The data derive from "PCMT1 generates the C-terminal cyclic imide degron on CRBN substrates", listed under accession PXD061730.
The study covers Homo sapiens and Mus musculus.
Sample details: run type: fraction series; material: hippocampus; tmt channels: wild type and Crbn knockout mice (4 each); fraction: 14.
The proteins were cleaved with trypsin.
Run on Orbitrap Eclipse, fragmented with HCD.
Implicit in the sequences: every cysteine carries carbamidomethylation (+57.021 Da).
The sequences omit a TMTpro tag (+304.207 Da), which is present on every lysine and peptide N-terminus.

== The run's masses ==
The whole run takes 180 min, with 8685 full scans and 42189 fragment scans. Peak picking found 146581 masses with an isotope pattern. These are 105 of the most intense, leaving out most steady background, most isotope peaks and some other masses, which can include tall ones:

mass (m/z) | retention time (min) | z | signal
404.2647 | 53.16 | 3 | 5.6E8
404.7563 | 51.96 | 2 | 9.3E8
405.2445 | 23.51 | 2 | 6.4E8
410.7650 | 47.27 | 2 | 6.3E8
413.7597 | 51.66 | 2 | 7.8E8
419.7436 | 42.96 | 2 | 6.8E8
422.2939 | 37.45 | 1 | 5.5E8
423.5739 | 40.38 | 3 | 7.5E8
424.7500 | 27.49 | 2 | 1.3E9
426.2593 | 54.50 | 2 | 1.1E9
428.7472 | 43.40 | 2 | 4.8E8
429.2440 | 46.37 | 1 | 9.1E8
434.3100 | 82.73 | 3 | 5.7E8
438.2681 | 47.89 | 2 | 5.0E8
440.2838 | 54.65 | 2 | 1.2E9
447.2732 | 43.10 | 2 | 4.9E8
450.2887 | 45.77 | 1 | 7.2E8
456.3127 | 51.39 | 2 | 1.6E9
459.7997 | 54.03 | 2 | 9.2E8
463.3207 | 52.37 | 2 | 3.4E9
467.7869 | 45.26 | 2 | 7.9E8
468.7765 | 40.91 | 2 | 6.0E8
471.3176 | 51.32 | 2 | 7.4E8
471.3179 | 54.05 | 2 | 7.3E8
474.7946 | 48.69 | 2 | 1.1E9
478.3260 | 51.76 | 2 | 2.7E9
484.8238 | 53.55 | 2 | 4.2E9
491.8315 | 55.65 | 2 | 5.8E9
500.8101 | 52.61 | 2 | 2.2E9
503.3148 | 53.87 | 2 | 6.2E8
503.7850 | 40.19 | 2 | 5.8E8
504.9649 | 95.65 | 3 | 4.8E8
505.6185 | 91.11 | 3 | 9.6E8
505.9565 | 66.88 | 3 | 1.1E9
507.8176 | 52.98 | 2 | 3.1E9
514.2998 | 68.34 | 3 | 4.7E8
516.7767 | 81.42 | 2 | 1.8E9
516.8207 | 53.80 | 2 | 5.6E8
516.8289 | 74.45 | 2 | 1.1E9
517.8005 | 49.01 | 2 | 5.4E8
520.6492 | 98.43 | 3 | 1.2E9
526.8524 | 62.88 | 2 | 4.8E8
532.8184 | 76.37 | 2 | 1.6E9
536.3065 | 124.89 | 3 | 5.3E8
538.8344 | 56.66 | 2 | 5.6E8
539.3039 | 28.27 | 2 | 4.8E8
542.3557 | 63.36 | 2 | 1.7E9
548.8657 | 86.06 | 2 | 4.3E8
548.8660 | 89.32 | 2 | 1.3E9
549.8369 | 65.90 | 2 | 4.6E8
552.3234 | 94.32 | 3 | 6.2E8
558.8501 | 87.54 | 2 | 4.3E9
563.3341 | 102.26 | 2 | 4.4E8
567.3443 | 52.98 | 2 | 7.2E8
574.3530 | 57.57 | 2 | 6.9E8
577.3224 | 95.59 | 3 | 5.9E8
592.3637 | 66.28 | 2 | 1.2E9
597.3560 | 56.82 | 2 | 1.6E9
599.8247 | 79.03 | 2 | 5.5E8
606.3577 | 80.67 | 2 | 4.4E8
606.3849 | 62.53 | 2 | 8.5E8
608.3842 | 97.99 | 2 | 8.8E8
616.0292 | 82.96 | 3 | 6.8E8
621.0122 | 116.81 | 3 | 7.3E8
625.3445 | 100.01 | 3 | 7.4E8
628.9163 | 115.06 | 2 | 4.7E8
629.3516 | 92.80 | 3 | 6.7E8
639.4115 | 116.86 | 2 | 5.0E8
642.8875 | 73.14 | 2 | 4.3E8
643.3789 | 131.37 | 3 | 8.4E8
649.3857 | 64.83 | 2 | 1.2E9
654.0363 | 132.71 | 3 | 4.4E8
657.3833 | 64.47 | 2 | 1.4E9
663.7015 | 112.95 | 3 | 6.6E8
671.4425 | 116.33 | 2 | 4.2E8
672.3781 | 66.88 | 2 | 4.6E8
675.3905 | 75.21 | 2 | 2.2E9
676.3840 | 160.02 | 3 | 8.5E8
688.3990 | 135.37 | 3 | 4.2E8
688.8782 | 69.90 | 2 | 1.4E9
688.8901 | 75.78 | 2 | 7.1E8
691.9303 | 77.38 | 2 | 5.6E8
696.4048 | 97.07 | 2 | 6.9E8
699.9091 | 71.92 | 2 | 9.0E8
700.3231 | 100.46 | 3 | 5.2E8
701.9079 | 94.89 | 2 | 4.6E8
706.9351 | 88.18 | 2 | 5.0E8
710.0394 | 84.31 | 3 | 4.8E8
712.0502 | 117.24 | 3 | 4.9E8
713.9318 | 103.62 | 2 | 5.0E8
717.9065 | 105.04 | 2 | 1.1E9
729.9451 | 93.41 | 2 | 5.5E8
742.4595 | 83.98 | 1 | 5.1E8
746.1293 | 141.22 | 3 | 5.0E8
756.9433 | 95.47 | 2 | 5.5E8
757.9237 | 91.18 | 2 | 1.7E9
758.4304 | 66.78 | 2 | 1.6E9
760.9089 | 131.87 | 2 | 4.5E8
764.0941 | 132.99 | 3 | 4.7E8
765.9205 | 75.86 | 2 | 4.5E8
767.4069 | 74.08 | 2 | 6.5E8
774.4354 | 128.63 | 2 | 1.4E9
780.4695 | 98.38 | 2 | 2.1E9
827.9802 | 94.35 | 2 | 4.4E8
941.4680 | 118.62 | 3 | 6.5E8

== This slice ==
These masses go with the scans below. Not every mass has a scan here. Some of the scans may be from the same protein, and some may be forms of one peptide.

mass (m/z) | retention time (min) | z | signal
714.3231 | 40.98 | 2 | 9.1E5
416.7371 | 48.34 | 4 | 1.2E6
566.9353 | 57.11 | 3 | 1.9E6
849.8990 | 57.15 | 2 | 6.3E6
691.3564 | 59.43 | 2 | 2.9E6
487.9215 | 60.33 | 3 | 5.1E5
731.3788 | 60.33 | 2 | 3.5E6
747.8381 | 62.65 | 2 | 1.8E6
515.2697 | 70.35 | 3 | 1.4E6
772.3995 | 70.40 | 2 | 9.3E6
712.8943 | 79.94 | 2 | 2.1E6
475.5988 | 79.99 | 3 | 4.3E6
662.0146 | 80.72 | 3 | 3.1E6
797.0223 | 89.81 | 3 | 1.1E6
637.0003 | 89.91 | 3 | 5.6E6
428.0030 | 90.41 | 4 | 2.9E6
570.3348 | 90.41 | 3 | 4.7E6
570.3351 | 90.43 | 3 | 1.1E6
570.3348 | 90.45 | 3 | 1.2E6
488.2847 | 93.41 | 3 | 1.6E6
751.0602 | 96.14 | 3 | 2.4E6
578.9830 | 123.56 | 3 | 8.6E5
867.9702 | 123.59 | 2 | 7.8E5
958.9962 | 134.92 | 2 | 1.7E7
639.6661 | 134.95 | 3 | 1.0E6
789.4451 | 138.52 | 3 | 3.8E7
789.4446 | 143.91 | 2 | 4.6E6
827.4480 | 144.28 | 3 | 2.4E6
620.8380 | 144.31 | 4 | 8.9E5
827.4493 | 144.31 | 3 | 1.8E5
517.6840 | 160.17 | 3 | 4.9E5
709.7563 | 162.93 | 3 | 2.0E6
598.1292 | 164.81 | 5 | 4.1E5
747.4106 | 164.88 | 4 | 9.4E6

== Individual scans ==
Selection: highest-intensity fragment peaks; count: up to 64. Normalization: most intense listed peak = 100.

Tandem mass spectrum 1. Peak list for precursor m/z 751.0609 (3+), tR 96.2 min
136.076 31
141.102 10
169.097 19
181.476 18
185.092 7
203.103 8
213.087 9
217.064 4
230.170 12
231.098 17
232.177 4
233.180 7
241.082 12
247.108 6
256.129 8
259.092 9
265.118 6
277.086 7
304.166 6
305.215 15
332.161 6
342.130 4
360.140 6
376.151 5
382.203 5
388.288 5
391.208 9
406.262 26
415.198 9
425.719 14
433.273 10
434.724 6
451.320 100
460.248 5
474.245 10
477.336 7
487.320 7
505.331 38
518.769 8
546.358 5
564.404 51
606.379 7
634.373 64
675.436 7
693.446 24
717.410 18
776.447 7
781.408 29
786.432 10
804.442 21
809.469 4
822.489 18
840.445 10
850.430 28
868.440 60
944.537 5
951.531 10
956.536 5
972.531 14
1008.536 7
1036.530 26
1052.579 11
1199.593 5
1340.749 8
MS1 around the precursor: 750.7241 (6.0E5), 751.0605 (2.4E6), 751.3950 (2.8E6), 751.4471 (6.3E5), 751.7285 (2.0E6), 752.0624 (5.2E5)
Ranked matches:
#1 TVEM[Oxidation]SPAYTEEELK (confidence 99%)
What each peak is: y1 +K = 451.32, y2 +L = 564.40, y3 +E = 693.45, y4 +E = 822.49, y5 +E = 951.53, y6 +T = 1052.58, b1 +T = 406.26, b2 +V = 505.33, b3 +E = 634.37, b4 +M[Oxidation] = 781.41, b5 +S = 868.44, b7 +PA = 1036.53, b8 +Y = 1199.59, y3-H2O = 675.44, b2-H2O = 487.32, b4-CH4SO = 717.41, b5-CH4SO = 804.44, b5-H2O = 850.43, b7-CH4SO = 972.53, a2 = 477.34, a3 = 606.38, a5 = 840.45, a7 = 1008.54, internal PA-CO = 141.10, internal PA = 169.10, internal SP = 185.09, internal TE-CO = 203.10, internal TE-H2O = 213.09, internal TE = 231.10, internal EE-H2O = 241.08, internal YT-H2O = 247.11, internal SPA = 256.13, internal EE = 259.09, internal YT = 265.12, internal EM[Oxidation] = 277.09, internal PAY = 332.16, internal TEE-H2O = 342.13, internal TEE = 360.14, internal VEM[Oxidation] = 376.15, imm. Y = 136.08, tag ion = 305.22

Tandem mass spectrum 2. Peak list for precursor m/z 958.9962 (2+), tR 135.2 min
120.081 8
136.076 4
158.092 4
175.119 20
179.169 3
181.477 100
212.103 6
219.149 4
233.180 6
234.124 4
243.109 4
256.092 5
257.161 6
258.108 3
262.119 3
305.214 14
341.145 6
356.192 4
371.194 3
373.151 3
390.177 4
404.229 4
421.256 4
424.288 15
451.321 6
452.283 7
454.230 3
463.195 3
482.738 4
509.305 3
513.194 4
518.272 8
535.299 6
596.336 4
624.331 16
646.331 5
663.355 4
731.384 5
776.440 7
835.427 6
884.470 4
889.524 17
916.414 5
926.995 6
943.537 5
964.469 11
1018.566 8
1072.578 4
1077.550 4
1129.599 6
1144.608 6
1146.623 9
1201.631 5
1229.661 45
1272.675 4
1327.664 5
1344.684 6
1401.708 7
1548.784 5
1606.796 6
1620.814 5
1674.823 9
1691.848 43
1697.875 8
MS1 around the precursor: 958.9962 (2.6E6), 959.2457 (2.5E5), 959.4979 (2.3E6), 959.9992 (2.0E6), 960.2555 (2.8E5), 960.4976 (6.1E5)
Ranked matches:
#1 FGDM[Oxidation]QEIIQNFVR (confidence 99%)
What each peak is: y1 +R = 175.12, y3 +FV = 421.26, y4 +N = 535.30, y5 +Q = 663.36, y6 +I = 776.44, y7 +I = 889.52, y8 +E = 1018.57, y9 +Q = 1146.62, b1 +F = 452.28, b2 +G = 509.31, b3 +D = 624.33, y1-NH3 = 158.09, y2-NH3 = 257.16, y3-NH3 = 404.23, y4-NH3 = 518.27, y5-NH3 = 646.33, y9-NH3 = 1129.60, y10-CH4SO = 1229.66, y11-CH4SO = 1344.68, y12-CH4SO = 1401.71, b5-CH4SO = 835.43, b6-CH4SO = 964.47, b7-CH4SO = 1077.55, a1 = 424.29, a3 = 596.34, parent-CH4SO 2+ = 927.00, internal IQN = 356.19, internal QEI = 371.19, internal QNF = 390.18, imm. F = 120.08, tag ion = 305.21

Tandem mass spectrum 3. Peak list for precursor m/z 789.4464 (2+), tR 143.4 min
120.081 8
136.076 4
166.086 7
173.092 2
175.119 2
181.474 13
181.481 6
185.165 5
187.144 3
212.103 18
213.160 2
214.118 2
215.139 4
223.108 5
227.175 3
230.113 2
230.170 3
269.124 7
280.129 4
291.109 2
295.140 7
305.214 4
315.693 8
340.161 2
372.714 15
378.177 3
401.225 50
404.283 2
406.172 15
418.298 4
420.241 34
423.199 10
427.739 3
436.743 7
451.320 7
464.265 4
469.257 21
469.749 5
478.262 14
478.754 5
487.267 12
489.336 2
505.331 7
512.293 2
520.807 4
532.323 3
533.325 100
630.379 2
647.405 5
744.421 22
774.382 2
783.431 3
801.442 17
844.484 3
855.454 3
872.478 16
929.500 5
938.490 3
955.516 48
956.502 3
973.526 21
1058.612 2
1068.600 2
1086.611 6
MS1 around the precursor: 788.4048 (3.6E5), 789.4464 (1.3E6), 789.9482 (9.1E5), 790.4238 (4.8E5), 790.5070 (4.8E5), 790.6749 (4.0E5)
Ranked matches:
#1 DIPNGATLLVGGF (confidence 99%)
What each peak is: y1 +F = 166.09, y2 +G = 223.11, y3 +G = 280.13, b1 +D = 420.24, b2 +I = 533.33, b3 +P = 630.38, b4 +N = 744.42, b5 +G = 801.44, b6 +A = 872.48, b7 +T = 973.53, b8 +L = 1086.61, b5-H2O = 783.43, b6-NH3 = 855.45, b7-H2O = 955.52, b7-NH3 = 956.50, b8-H2O = 1068.60, a2 = 505.33, a6 = 844.48, a8 = 1058.61, internal AT = 173.09, internal LV-CO = 185.17, internal TL-CO = 187.14, internal PN = 212.10, internal LV = 213.16, internal VGG = 214.12, internal TL = 215.14, internal LL = 227.18, internal GAT = 230.11, internal PNG = 269.12, internal PNGA = 340.16, imm. F = 120.08, tag ion = 305.21

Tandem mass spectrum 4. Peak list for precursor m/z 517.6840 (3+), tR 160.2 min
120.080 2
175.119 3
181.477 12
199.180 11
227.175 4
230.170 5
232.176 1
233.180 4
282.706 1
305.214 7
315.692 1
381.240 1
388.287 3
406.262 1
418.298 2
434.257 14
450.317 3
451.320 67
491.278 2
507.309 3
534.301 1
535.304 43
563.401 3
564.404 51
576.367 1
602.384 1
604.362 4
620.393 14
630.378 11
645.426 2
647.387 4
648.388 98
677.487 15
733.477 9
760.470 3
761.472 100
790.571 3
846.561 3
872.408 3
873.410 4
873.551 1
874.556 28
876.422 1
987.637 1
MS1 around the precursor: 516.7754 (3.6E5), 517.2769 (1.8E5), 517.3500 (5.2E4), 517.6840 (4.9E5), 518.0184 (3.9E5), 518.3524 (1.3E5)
Ranked matches:
#1 ETLLLLLK (confidence 90%)
#2 ETLILLLK (confidence 5%)
The sequence fits with Ile and with Leu.
What each peak is, taking the likeliest candidate: y1 +K = 451.32, y2 +L = 564.40, y2 2+ = 282.71, y3 +L = 677.49, y4 +L = 790.57, b1 +E = 434.26, b2 +T = 535.30, b3 +L = 648.39, b4 +L = 761.47, b5 +L = 874.56, b6 +L = 987.64, b3-H2O = 630.38, a1 = 406.26, a2 = 507.31, a3 = 620.39, a4 = 733.48, a5 = 846.56, internal LL-CO = 199.18, internal LL = 227.18, tag ion = 305.21

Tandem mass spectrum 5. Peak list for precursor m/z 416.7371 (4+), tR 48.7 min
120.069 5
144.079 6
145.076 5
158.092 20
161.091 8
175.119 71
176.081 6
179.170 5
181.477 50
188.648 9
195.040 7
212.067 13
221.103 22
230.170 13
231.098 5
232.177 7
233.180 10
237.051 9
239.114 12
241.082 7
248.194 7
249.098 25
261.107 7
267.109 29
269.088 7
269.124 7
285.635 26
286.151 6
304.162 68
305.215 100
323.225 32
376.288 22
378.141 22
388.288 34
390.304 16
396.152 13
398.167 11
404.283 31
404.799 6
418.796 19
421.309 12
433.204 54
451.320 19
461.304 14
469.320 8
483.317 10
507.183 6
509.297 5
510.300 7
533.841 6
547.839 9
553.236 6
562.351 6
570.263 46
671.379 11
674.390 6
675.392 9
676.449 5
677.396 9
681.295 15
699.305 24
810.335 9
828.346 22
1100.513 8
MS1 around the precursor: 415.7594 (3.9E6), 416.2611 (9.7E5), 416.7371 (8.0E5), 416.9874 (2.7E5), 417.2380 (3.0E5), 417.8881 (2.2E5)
Ranked matches:
#1 VKEEHEER (confidence 99%)
What each peak is: y1 +R = 175.12, y2 +E = 304.16, y3 +E = 433.20, y4 +H = 570.26, y4 2+ = 285.64, y5 +E = 699.31, y6 +E = 828.35, b1 +V = 404.28, b2 2+ +K = 418.80, b3 2+ +E = 483.32, b4 2+ +E = 547.84, y1-NH3 = 158.09, y2-H2O = 286.15, y4-NH3 = 553.24, y5-H2O = 681.30, y6-H2O = 810.34, a1 = 376.29, internal EH-CO = 239.11, internal EH-H2O = 249.10, internal EH = 267.11, internal EEH-H2O = 378.14, internal EEH = 396.15, internal KE = 562.35, tag ion = 305.22

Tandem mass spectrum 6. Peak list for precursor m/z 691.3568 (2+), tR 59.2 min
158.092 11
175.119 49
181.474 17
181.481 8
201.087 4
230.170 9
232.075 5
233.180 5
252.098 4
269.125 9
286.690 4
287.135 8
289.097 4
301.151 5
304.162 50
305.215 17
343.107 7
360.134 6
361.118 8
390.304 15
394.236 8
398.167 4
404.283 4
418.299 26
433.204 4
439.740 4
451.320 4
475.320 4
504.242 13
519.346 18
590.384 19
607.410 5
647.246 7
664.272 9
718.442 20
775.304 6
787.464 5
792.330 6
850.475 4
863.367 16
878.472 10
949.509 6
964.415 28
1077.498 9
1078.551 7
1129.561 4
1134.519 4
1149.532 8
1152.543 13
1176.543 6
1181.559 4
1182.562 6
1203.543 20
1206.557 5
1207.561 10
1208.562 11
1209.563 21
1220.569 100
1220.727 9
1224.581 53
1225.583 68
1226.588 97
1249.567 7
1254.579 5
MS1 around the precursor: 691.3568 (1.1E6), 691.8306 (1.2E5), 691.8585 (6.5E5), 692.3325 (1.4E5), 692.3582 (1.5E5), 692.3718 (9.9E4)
Ranked matches:
#1 LTAQCAEER (confidence 99%)
What each peak is: y1 +R = 175.12, y2 +E = 304.16, y3 +E = 433.20, y4 +A = 504.24, y5 +C = 664.27, y6 +Q = 792.33, y7 +A = 863.37, y8 +T = 964.42, b1 +L = 418.30, b2 +T = 519.35, b3 +A = 590.38, b4 +Q = 718.44, b5 +C = 878.47, b6 +A = 949.51, b7 +E = 1078.55, y1-NH3 = 158.09, y2-NH3 = 287.14, y5-NH3 = 647.25, y6-NH3 = 775.30, a1 = 390.30, a5 = 850.48, internal TAQ = 301.15, internal CAE-H2O = 343.11, internal AQC = 360.13, internal CAE = 361.12, tag ion = 305.22

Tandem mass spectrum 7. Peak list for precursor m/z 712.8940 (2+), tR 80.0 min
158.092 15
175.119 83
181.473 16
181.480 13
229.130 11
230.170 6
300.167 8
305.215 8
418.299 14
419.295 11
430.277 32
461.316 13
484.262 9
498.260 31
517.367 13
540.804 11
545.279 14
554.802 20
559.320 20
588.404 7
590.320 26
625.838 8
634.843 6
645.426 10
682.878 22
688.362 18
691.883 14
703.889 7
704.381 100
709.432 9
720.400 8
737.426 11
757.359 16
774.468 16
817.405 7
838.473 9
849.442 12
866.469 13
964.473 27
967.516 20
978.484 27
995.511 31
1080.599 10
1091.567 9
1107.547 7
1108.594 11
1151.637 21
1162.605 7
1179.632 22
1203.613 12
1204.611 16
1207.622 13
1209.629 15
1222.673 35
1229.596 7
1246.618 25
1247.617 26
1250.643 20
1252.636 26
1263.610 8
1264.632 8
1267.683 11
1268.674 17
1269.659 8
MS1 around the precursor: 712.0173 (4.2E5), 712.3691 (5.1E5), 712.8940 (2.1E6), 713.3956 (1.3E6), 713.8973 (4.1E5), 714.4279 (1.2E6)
Ranked matches:
#1 RFEEELAAR (confidence 99%)
What each peak is: y1 +R = 175.12, y4 +LAA = 430.28, y5 +E = 559.32, y6 +E = 688.36, y7 +E = 817.41, y8 +F = 964.47, b1 +R = 461.32, b3 +FE = 737.43, b4 +E = 866.47, b5 +E = 995.51, b5 2+ = 498.26, b6 +L = 1108.59, b6 2+ = 554.80, b7 +A = 1179.63, b7 2+ = 590.32, b8 2+ +A = 625.84, y1-NH3 = 158.09, y2-NH3 = 229.13, y3-NH3 = 300.17, b3-NH3 = 720.40, b4-NH3 = 849.44, b5-NH3 = 978.48, b6-NH3 = 1091.57, b7-NH3 = 1162.61, a3 = 709.43, a4 = 838.47, a5 = 967.52, a6 = 1080.60, a7 = 1151.64, parent-H2O 2+ = 703.89, parent-NH3 2+ = 704.38, tag ion = 305.22

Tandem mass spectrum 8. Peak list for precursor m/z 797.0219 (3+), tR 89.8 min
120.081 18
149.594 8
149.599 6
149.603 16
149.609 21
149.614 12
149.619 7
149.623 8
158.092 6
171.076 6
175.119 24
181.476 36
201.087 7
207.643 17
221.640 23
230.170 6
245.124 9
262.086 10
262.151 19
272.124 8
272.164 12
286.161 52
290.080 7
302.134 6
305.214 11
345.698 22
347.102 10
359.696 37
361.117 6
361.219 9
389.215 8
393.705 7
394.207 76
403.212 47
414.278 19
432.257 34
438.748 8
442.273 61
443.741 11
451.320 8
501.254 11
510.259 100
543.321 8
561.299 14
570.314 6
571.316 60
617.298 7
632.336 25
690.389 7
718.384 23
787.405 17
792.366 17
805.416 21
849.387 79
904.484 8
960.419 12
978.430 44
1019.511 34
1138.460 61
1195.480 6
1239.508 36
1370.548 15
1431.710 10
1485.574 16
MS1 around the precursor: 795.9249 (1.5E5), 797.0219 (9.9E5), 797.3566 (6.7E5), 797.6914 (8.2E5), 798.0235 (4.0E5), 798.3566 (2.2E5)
Ranked matches:
#1 HEFSVDMTCEGCAEAVSR (confidence 99%)
What each peak is: y1 +R = 175.12, y2 +S = 262.15, y3 +V = 361.22, y4 +A = 432.26, y5 +E = 561.30, y6 +A = 632.34, y7 +C = 792.37, y8 +G = 849.39, y9 +E = 978.43, y10 +C = 1138.46, y11 +T = 1239.51, y12 +M = 1370.55, y13 +D = 1485.57, b1 +H = 442.27, b1 2+ = 221.64, b2 +E = 571.32, b2 2+ = 286.16, b3 +F = 718.38, b3 2+ = 359.70, b4 +S = 805.42, b4 2+ = 403.21, b5 +V = 904.48, b6 +D = 1019.51, b6 2+ = 510.26, y1-NH3 = 158.09, y2-NH3 = 245.12, y9-H2O = 960.42, b4-H2O = 787.41, b4-H2O 2+ = 394.21, b5-H2O 2+ = 443.74, b6-H2O 2+ = 501.25, b8-H2O 2+ = 617.30, a1 = 414.28, a2 = 543.32, a3 = 690.39, internal AE = 201.09, internal TC = 262.09, internal AEA = 272.12, internal CE = 290.08, internal SVD = 302.13, internal CEG = 347.10, internal CAE = 361.12, imm. F = 120.08, tag ion = 305.21

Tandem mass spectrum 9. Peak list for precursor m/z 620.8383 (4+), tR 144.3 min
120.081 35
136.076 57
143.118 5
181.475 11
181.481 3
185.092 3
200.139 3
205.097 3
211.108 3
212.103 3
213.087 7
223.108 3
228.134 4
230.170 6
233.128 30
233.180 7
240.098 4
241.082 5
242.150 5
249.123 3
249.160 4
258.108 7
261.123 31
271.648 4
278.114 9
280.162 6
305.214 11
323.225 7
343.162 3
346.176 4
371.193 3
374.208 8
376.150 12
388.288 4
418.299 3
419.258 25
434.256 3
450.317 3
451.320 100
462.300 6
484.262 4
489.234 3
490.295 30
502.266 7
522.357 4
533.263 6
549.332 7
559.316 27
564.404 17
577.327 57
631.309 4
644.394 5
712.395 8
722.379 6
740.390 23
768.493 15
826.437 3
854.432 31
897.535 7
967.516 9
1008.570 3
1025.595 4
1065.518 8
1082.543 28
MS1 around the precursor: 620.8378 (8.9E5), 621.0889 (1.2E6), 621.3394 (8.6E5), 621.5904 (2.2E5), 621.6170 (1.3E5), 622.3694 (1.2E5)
Ranked matches:
#1 NASYNLDPYIQEFGIK (confidence 99%)
What each peak is: y1 +K = 451.32, y2 +I = 564.40, y4 +FG = 768.49, y5 +E = 897.54, y6 +Q = 1025.60, b1 +N = 419.26, b2 +A = 490.30, b3 +S = 577.33, b4 +Y = 740.39, b5 +N = 854.43, b6 +L = 967.52, b7 +D = 1082.54, y6-NH3 = 1008.57, b3-H2O = 559.32, b4-H2O = 722.38, b7-NH3 = 1065.52, a2 = 462.30, a3 = 549.33, a4 = 712.40, a5 = 826.44, internal DP-CO = 185.09, internal NL-CO = 200.14, internal FG = 205.10, internal DP = 213.09, internal NL = 228.13, internal PY-CO = 233.13, internal QE-H2O = 240.10, internal IQ = 242.15, internal QE = 258.11, internal PY = 261.12, internal YN = 278.11, internal NLD = 343.16, internal IQE = 371.19, internal PYI = 374.21, internal DPY = 376.15, internal LDPY = 489.23, internal PYIQ = 502.27, internal PYIQE = 631.31, imm. F = 120.08, imm. Y = 136.08, tag ion = 305.21

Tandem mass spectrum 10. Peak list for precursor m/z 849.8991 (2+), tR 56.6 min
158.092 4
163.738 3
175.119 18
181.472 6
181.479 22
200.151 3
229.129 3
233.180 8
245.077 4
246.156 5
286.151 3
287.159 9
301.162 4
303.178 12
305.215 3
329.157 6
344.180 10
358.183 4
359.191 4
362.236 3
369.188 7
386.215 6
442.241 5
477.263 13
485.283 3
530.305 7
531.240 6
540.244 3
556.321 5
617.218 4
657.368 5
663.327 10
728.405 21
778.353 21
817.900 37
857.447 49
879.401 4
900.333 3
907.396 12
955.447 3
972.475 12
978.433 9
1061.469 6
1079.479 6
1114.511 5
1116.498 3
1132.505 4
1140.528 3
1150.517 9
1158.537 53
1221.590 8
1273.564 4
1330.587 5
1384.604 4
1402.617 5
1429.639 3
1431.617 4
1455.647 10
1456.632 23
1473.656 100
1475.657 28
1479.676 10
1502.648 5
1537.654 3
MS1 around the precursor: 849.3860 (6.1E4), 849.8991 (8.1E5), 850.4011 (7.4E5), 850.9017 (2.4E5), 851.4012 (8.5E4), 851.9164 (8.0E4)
Ranked matches:
#1 GDGEDEATAVM[Oxidation]GAR (confidence 99%)
What each peak is: y1 +R = 175.12, y2 +A = 246.16, y3 +G = 303.18, b1 +G = 362.24, b2 +D = 477.26, b4 +GE = 663.33, b5 +D = 778.35, b6 +E = 907.40, b7 +A = 978.43, b8 +T = 1079.48, b9 +A = 1150.52, y1-NH3 = 158.09, y2-NH3 = 229.13, y3-NH3 = 286.15, y4-CH4SO = 386.22, y5-CH4SO = 485.28, y6-CH4SO = 556.32, y7-CH4SO = 657.37, y8-CH4SO = 728.41, y9-CH4SO = 857.45, y10-CH4SO = 972.48, y12-CH4SO = 1158.54, y13-CH4SO = 1273.56, b8-H2O = 1061.47, b9-H2O = 1132.51, a6 = 879.40, parent-CH4SO 2+ = 817.90, tag ion = 305.22

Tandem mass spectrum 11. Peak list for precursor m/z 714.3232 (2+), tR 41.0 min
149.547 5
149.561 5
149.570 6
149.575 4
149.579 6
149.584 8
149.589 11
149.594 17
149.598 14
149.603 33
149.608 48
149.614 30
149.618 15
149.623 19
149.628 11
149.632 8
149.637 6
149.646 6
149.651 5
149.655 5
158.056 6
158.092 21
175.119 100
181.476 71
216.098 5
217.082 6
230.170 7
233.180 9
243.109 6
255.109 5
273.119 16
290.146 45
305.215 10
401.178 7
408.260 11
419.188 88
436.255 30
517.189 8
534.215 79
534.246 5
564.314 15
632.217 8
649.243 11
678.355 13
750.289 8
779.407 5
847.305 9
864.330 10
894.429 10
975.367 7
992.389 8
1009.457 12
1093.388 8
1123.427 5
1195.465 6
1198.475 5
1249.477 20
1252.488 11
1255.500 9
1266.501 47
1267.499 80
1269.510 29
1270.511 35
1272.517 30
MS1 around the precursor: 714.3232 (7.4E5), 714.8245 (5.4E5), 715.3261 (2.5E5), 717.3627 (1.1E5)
Ranked matches:
#1 MQNTDDEDR (confidence 99%)
What each peak is: y1 +R = 175.12, y2 +D = 290.15, y3 +E = 419.19, y4 +D = 534.22, y5 +D = 649.24, y6 +T = 750.29, y7 +N = 864.33, y8 +Q = 992.39, b1 +M = 436.26, b2 +Q = 564.31, b3 +N = 678.36, b4 +T = 779.41, b5 +D = 894.43, b6 +D = 1009.46, y1-NH3 = 158.09, y2-NH3 = 273.12, y3-H2O = 401.18, y4-NH3 = 517.19, y5-NH3 = 632.22, y7-NH3 = 847.31, y8-NH3 = 975.37, a1 = 408.26, internal NT = 216.10, internal TD = 217.08, internal QN = 243.11, tag ion = 305.22

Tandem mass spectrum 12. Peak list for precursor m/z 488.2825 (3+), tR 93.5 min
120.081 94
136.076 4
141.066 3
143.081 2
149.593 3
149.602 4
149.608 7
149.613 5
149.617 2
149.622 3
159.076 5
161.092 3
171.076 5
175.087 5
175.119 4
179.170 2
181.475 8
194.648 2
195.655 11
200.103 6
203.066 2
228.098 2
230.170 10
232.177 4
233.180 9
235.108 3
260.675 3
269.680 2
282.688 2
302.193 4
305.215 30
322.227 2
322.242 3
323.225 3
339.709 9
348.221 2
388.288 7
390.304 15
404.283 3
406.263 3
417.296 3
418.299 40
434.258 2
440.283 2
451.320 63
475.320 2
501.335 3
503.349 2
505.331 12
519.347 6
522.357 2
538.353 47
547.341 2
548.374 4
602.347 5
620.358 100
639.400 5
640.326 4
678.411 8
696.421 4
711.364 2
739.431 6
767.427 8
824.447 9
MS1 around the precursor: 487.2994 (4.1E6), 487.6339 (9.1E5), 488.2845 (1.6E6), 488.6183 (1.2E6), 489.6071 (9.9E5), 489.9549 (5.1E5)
Ranked matches:
#1 ISDFGTSK (confidence 99%)
What each peak is: y1 +K = 451.32, y2 +S = 538.35, y2 2+ = 269.68, y3 +T = 639.40, y4 +G = 696.42, b1 +I = 418.30, b2 +S = 505.33, b3 +D = 620.36, b4 +F = 767.43, b5 +G = 824.45, y2-H2O 2+ = 260.68, y4-H2O = 678.41, y4-H2O 2+ = 339.71, b3-H2O = 602.35, a1 = 390.30, a4 = 739.43, internal GT-H2O = 141.07, internal GT = 159.08, internal SD = 203.07, imm. F = 120.08, tag ion = 305.22

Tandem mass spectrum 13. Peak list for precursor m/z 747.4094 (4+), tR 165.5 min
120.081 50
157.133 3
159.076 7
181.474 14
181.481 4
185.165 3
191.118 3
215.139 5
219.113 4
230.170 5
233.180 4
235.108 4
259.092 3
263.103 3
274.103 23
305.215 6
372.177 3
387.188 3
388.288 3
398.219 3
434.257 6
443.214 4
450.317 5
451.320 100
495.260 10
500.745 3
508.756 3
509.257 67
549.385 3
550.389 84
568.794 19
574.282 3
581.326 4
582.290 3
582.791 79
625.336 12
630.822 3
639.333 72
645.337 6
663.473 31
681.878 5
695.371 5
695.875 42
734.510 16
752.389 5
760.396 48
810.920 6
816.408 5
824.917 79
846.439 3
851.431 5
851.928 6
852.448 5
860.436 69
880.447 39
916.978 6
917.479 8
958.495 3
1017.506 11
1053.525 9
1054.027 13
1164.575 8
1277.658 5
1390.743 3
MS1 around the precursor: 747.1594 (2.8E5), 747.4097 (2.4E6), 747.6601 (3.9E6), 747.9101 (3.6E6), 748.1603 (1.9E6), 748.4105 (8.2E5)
Ranked matches:
#1 EFNGQHFILEEAITGDFALVK (confidence 99%)
What each peak is: y1 +K = 451.32, y2 +V = 550.39, y3 +L = 663.47, y4 +A = 734.51, b1 +E = 434.26, b2 +F = 581.33, b3 +N = 695.37, b4 +G = 752.39, b5 +Q = 880.45, b6 +H = 1017.51, b6 2+ = 509.26, b7 +F = 1164.58, b7 2+ = 582.79, b8 +I = 1277.66, b8 2+ = 639.33, b9 +L = 1390.74, b9 2+ = 695.88, b10 2+ +E = 760.40, b11 2+ +E = 824.92, b12 2+ +A = 860.44, b13 2+ +I = 916.98, b16 2+ +TGD = 1053.53, b6-NH3 2+ = 500.75, b7-NH3 2+ = 574.28, b8-NH3 2+ = 630.82, b11-NH3 2+ = 816.41, b12-H2O 2+ = 851.43, b12-NH3 2+ = 851.93, b14-H2O 2+ = 958.50, a5 = 852.45, internal TG = 159.08, internal FA-CO = 191.12, internal IT = 215.14, internal FA = 219.11, internal DF-CO = 235.11, internal EE = 259.09, internal DF = 263.10, internal TGD = 274.10, internal LEE = 372.18, internal ITGD = 387.19, internal HFI = 398.22, internal LEEA = 443.21, imm. F = 120.08, tag ion = 305.22, b13 2+ isotope = 917.48, b16 2+ isotope = 1054.03

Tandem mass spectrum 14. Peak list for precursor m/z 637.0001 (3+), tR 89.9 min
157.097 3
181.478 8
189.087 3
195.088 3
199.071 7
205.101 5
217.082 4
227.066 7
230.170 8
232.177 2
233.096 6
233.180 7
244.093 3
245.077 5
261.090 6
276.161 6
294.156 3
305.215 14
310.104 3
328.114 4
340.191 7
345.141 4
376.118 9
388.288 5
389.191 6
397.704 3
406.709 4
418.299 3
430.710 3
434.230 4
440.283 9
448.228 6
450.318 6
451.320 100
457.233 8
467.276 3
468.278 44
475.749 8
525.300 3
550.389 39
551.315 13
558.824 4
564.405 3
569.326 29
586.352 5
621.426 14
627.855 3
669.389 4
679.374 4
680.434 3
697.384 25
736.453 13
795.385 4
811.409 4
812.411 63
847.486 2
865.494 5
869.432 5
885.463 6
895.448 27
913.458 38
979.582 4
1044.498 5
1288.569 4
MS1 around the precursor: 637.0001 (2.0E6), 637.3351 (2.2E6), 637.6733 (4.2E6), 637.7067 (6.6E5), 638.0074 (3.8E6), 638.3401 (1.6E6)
Ranked matches:
#1 YTQDTMEDAVK (confidence 99%)
What each peak is: y1 +K = 451.32, y2 +V = 550.39, y3 +A = 621.43, y4 +D = 736.45, y5 +E = 865.49, b1 +Y = 468.28, b2 +T = 569.33, b3 +Q = 697.38, b4 +D = 812.41, b5 +T = 913.46, b6 +M = 1044.50, b8 +ED = 1288.57, y5-H2O = 847.49, b2-H2O = 551.32, b3-H2O = 679.37, b4-NH3 = 795.39, b5-H2O = 895.45, a1 = 440.28, a3 = 669.39, a5 = 885.46, internal DT-CO = 189.09, internal DT-H2O = 199.07, internal TM-CO = 205.10, internal DT = 217.08, internal ED-H2O = 227.07, internal TM = 233.10, internal QD = 244.09, internal ED = 245.08, internal ME = 261.09, internal TQD = 345.14, internal MED = 376.12, tag ion = 305.22

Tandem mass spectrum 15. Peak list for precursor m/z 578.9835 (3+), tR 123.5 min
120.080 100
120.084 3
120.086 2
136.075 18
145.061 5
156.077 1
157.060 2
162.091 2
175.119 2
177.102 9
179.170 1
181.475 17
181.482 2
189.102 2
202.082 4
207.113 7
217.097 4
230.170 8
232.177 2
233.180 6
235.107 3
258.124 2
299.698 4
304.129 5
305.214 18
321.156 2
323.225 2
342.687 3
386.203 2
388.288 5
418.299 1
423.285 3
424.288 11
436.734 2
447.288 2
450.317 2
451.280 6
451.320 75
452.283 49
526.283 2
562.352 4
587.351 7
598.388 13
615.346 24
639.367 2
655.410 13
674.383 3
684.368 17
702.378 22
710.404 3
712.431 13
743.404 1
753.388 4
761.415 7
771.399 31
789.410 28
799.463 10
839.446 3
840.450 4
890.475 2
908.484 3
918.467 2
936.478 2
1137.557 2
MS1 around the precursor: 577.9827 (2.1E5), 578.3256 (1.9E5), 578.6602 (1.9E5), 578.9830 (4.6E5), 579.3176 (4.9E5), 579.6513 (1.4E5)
Ranked matches:
#1 FYSSFSGGFK (confidence 99%)
What each peak is: y1 +K = 451.32, y2 +F = 598.39, y2 2+ = 299.70, y3 +G = 655.41, y4 +G = 712.43, y5 +S = 799.46, b1 +F = 452.28, b2 +Y = 615.35, b3 +S = 702.38, b4 +S = 789.41, b5 +F = 936.48, b8 +SGG = 1137.56, b3-H2O = 684.37, b4-H2O = 771.40, b5-H2O = 918.47, a1 = 424.29, a2 = 587.35, a3 = 674.38, a4 = 761.42, a5 = 908.48, internal SG = 145.06, internal SGG = 202.08, internal SF-CO = 207.11, internal SF-H2O = 217.10, internal SF = 235.11, imm. F = 120.08, imm. Y = 136.08, tag ion = 305.21

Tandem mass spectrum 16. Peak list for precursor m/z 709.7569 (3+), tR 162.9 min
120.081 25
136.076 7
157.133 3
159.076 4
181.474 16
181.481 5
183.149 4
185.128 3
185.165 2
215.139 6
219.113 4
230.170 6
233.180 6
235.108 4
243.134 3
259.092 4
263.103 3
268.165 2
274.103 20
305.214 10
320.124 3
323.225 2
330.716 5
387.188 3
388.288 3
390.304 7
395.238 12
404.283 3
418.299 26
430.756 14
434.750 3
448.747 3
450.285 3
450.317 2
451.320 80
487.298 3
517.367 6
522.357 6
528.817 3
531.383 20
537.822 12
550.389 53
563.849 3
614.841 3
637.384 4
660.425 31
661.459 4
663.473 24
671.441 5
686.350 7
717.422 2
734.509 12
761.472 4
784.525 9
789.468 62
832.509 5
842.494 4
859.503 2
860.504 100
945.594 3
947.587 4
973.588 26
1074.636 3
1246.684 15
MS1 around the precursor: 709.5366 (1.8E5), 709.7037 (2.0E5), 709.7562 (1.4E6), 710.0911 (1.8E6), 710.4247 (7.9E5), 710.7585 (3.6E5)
Relative to scan 13, the neutral mass is about 859.36 Da lighter. Shared peaks include that scan's y1, y2, y3 and y4. Moved by the same mass: scan 13's b8 to 418.30 (b1 here), b9 to 531.38 (b2 here).
Ranked matches:
#1 ILEEAITGDFALVK (confidence 99%)
What each peak is: y1 +K = 451.32, y2 +V = 550.39, y3 +L = 663.47, y4 +A = 734.51, b1 +I = 418.30, b2 +L = 531.38, b3 +E = 660.43, b4 +E = 789.47, b5 +A = 860.50, b6 +I = 973.59, b7 +T = 1074.64, b9 +GD = 1246.68, b5-H2O = 842.49, a1 = 390.30, a4 = 761.47, a5 = 832.51, a6 = 945.59, internal AI-CO = 157.13, internal TG = 159.08, internal AI = 185.13, internal IT = 215.14, internal FA = 219.11, internal DF-CO = 235.11, internal LE = 243.13, internal EE = 259.09, internal DF = 263.10, internal TGD = 274.10, internal GDF = 320.12, internal ITGD = 387.19, imm. F = 120.08, tag ion = 305.21

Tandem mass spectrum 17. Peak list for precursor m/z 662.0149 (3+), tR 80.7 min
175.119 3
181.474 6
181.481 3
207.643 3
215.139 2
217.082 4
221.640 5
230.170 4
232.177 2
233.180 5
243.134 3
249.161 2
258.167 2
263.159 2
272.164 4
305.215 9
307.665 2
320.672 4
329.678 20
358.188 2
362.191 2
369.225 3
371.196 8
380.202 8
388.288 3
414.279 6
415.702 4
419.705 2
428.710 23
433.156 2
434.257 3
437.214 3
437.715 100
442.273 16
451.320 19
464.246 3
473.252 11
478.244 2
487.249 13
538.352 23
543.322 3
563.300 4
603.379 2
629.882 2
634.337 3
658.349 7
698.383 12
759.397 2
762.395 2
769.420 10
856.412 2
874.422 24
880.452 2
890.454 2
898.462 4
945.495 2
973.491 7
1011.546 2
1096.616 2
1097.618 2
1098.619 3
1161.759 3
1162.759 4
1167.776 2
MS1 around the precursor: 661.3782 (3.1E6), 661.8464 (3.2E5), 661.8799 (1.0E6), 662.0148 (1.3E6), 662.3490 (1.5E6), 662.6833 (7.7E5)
Ranked matches:
#1 HTDTDVLEACSK (confidence 99%)
What each peak is: y1 +K = 451.32, y2 +S = 538.35, y3 +C = 698.38, y4 +A = 769.42, y5 +E = 898.46, y6 +L = 1011.55, b1 +H = 442.27, b1 2+ = 221.64, b2 +T = 543.32, b2 2+ = 272.16, b3 +D = 658.35, b3 2+ = 329.68, b4 +T = 759.40, b4 2+ = 380.20, b5 +D = 874.42, b5 2+ = 437.72, b6 +V = 973.49, b6 2+ = 487.25, y5-H2O = 880.45, b2-H2O 2+ = 263.16, b3-H2O 2+ = 320.67, b4-H2O 2+ = 371.20, b5-H2O = 856.41, b5-H2O 2+ = 428.71, b6-H2O 2+ = 478.24, a1 = 414.28, a6 = 945.50, internal LE-CO = 215.14, internal TD = 217.08, internal LE = 243.13, internal TDTD = 433.16, tag ion = 305.22

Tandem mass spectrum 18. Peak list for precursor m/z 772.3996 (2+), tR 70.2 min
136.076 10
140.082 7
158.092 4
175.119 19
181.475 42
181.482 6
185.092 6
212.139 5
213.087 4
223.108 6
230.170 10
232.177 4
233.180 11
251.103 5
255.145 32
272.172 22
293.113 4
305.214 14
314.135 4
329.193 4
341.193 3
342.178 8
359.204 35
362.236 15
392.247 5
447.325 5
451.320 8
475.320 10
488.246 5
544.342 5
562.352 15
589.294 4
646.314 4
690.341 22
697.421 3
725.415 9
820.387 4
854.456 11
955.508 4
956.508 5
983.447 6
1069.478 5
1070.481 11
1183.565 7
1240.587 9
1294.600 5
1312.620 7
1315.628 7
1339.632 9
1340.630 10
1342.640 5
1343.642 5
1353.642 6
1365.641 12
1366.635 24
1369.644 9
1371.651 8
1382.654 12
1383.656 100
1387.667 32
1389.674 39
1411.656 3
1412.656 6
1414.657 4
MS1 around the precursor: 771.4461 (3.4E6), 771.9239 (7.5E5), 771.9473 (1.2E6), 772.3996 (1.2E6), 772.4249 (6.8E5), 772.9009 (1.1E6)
Ranked matches:
#1 GLSYETTESPR (confidence 99%)
What each peak is: y1 +R = 175.12, y2 +P = 272.17, y3 +S = 359.20, y4 +E = 488.25, y5 +T = 589.29, y6 +T = 690.34, y9 +SYE = 1069.48, b1 +G = 362.24, b2 +L = 475.32, b3 +S = 562.35, b4 +Y = 725.42, b5 +E = 854.46, b6 +T = 955.51, y1-NH3 = 158.09, y2-NH3 = 255.15, y3-H2O = 341.19, y3-NH3 = 342.18, b3-H2O = 544.34, a2 = 447.33, a4 = 697.42, internal ESP = 314.14, imm. Y = 136.08, tag ion = 305.21, b6 isotope = 956.51

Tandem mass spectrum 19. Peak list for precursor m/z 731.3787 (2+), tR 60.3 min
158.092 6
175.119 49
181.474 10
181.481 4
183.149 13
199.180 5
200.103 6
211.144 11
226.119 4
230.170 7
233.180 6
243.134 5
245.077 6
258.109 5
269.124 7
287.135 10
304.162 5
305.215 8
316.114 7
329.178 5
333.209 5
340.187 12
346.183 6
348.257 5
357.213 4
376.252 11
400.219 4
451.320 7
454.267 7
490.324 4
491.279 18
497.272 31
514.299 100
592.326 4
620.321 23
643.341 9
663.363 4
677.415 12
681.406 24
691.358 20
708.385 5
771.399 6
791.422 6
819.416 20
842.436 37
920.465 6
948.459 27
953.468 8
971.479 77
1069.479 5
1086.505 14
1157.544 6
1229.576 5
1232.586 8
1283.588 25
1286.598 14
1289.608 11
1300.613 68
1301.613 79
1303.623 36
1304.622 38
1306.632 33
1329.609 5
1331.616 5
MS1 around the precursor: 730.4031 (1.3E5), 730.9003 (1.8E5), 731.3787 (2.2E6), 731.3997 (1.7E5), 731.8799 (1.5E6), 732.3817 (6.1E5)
Ranked matches:
#1 ADEAQEPLER (confidence 99%)
What each peak is: y1 +R = 175.12, y2 +E = 304.16, y4 +PL = 514.30, y5 +E = 643.34, y6 +Q = 771.40, y7 +A = 842.44, y8 +E = 971.48, y9 +D = 1086.51, b1 +A = 376.25, b2 +D = 491.28, b3 +E = 620.32, b4 +A = 691.36, b5 +Q = 819.42, b6 +E = 948.46, y1-NH3 = 158.09, y2-NH3 = 287.14, y3-NH3 = 400.22, y4-NH3 = 497.27, y8-H2O = 953.47, y9-NH3 = 1069.48, a1 = 348.26, a3 = 592.33, a4 = 663.36, a5 = 791.42, a6 = 920.47, internal PL-CO = 183.15, internal AQ = 200.10, internal PL = 211.14, internal LE = 243.13, internal DE = 245.08, internal QE = 258.11, internal DEA = 316.11, internal EPL = 340.19, tag ion = 305.22

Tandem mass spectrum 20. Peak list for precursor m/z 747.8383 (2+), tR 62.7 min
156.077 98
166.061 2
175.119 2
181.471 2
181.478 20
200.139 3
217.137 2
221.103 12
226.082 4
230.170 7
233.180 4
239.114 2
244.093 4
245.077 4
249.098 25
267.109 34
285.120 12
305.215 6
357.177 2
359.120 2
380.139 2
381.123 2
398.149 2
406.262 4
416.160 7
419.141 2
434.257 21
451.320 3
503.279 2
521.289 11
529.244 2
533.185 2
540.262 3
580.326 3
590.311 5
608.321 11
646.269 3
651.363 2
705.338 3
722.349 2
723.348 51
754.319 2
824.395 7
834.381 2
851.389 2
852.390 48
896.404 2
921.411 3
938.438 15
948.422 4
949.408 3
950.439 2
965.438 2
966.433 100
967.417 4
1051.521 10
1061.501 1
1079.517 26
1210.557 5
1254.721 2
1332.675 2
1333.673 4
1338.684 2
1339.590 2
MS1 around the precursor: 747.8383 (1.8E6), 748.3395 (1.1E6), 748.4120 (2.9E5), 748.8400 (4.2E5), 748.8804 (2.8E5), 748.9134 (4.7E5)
Ranked matches:
#1 ESSDENLMEH (confidence 99%)
What each peak is: y1 +H = 156.08, y2 +E = 285.12, y3 +M = 416.16, y4 +L = 529.24, b1 +E = 434.26, b2 +S = 521.29, b3 +S = 608.32, b4 +D = 723.35, b5 +E = 852.39, b6 +N = 966.43, b7 +L = 1079.52, b8 +M = 1210.56, b9 +E = 1339.59, y2-H2O = 267.11, y3-H2O = 398.15, y6-H2O = 754.32, b2-H2O = 503.28, b3-H2O = 590.31, b4-H2O = 705.34, b5-H2O = 834.38, b6-H2O = 948.42, b6-NH3 = 949.41, b7-H2O = 1061.50, a1 = 406.26, a3 = 580.33, a5 = 824.40, a6 = 938.44, a7 = 1051.52, internal EN-H2O = 226.08, internal EN = 244.09, internal DE = 245.08, internal ENL = 357.18, internal DEN = 359.12, internal SSDE = 419.14, tag ion = 305.22

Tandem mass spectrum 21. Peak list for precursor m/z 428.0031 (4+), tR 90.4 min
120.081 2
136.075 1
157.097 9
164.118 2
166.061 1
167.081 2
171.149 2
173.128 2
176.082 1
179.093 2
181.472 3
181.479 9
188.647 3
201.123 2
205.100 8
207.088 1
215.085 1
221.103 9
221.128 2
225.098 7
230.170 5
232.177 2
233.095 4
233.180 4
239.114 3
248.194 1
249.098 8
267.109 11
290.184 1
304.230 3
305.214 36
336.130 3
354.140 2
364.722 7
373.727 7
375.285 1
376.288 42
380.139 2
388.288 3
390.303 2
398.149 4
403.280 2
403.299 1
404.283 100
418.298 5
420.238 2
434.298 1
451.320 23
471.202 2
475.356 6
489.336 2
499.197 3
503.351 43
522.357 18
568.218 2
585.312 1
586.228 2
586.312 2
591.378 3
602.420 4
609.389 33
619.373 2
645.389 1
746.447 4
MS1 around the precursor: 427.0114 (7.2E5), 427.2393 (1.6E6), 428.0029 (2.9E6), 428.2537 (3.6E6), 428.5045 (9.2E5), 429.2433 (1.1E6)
Ranked matches:
#1 VVVTMEHSAK (confidence 99%)
What each peak is: y1 +K = 451.32, y2 +A = 522.36, y3 +S = 609.39, y4 +H = 746.45, y4 2+ = 373.73, b1 +V = 404.28, b2 +V = 503.35, b3 +V = 602.42, y3-H2O = 591.38, y4-H2O 2+ = 364.72, a1 = 376.29, a2 = 475.36, internal VT-CO = 173.13, internal VT = 201.12, internal TM-CO = 205.10, internal HS-H2O = 207.09, internal TM-H2O = 215.09, internal HS = 225.10, internal TM = 233.10, internal EH-CO = 239.11, internal EH-H2O = 249.10, internal EH = 267.11, internal EHS-H2O = 336.13, internal EHS = 354.14, internal MEH-H2O = 380.14, internal MEH = 398.15, internal TMEH = 499.20, tag ion = 305.21

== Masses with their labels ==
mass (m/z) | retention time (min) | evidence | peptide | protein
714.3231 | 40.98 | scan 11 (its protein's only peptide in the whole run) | MQNTDDEDR | Leo1 (rests on one peptide)
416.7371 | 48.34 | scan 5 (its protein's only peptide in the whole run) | VKEEHEER | Slc4a1ap (rests on one peptide)
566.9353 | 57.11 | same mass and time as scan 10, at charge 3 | GDGEDEATAVM[Oxidation]GAR | Rtn1
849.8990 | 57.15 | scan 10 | GDGEDEATAVM[Oxidation]GAR | Rtn1
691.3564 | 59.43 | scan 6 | LTAQCAEER | Bmpr2
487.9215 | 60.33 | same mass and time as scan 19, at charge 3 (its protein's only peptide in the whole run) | ADEAQEPLER | Rnaseh2c (rests on one peptide)
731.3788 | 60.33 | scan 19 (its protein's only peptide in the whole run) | ADEAQEPLER | Rnaseh2c (rests on one peptide)
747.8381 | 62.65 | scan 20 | ESSDENLMEH | Bmpr2
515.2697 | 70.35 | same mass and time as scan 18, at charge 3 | GLSYETTESPR | Rtn1
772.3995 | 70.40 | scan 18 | GLSYETTESPR | Rtn1
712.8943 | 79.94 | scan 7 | RFEEELAAR | Nucb1
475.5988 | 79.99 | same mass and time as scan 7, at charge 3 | RFEEELAAR | Nucb1
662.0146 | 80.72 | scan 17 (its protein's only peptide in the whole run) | HTDTDVLEACSK | Stag2 (rests on one peptide)
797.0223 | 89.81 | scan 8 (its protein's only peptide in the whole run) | HEFSVDMTCEGCAEAVSR | Atox1 (rests on one peptide)
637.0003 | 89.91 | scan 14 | YTQDTMEDAVK | Vwa5a
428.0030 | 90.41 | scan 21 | VVVTMEHSAK | Oxct1
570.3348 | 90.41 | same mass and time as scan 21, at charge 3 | VVVTMEHSAK | Oxct1
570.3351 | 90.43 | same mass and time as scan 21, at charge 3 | VVVTMEHSAK | Oxct1
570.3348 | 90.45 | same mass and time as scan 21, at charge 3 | VVVTMEHSAK | Oxct1
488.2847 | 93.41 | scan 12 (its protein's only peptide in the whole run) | ISDFGTSK | Map3k5 (or a close relative) (rests on one peptide)
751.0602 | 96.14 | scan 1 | TVEM[Oxidation]SPAYTEEELK | Nucb1
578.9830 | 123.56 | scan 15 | FYSSFSGGFK | Vwa5a
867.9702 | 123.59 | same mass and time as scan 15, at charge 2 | FYSSFSGGFK | Vwa5a
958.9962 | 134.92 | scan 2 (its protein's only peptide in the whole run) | FGDM[Oxidation]QEIIQNFVR | Ndrg2 (rests on one peptide)
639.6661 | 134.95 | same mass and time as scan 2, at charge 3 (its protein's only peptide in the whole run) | FGDM[Oxidation]QEIIQNFVR | Ndrg2 (rests on one peptide)
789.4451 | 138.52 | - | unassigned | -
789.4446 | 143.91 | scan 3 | DIPNGATLLVGGF | Oxct1
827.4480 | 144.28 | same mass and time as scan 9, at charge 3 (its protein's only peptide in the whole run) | NASYNLDPYIQEFGIK | Ago1 (rests on one peptide)
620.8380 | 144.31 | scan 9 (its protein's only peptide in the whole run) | NASYNLDPYIQEFGIK | Ago1 (rests on one peptide)
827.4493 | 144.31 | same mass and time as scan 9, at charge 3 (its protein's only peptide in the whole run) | NASYNLDPYIQEFGIK | Ago1 (rests on one peptide)
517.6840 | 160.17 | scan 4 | ETLLLLLK | Vwa5a
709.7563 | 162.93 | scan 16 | ILEEAITGDFALVK | Oxct1
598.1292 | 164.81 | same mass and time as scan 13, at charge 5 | EFNGQHFILEEAITGDFALVK | Oxct1
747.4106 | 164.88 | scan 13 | EFNGQHFILEEAITGDFALVK | Oxct1

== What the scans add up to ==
- Scans 1 and 7: 2 peptides of Nucleobindin-1 (Nucb1, Q02819). These scans cover residues 334-356 of its 459 residues.
- Scans 3, 13, 16 and 21: 4 peptides of Succinyl-CoA:3-ketoacid coenzyme A transferase 1, mitochondrial (Oxct1, Q9D0K2). These scans cover residues 52-64, 191-211 and 437-446 of its 520 residues.
- Scans 4, 14 and 15: 3 peptides of von Willebrand factor A domain-containing protein 5A (Vwa5a, Q99KC8). These scans cover residues 311-318, 345-355 and 621-630 of its 793 residues.
- Scans 6 and 20: 2 peptides of Bone morphogenetic protein receptor type-2 (Bmpr2, O35607). These scans cover residues 492-500 and 679-688 of its 1038 residues.
- Scans 10 and 18: 2 peptides of Reticulon-1 (Rtn1, Q8K0T0). These scans cover residues 26-39 and 365-375 of its 780 residues.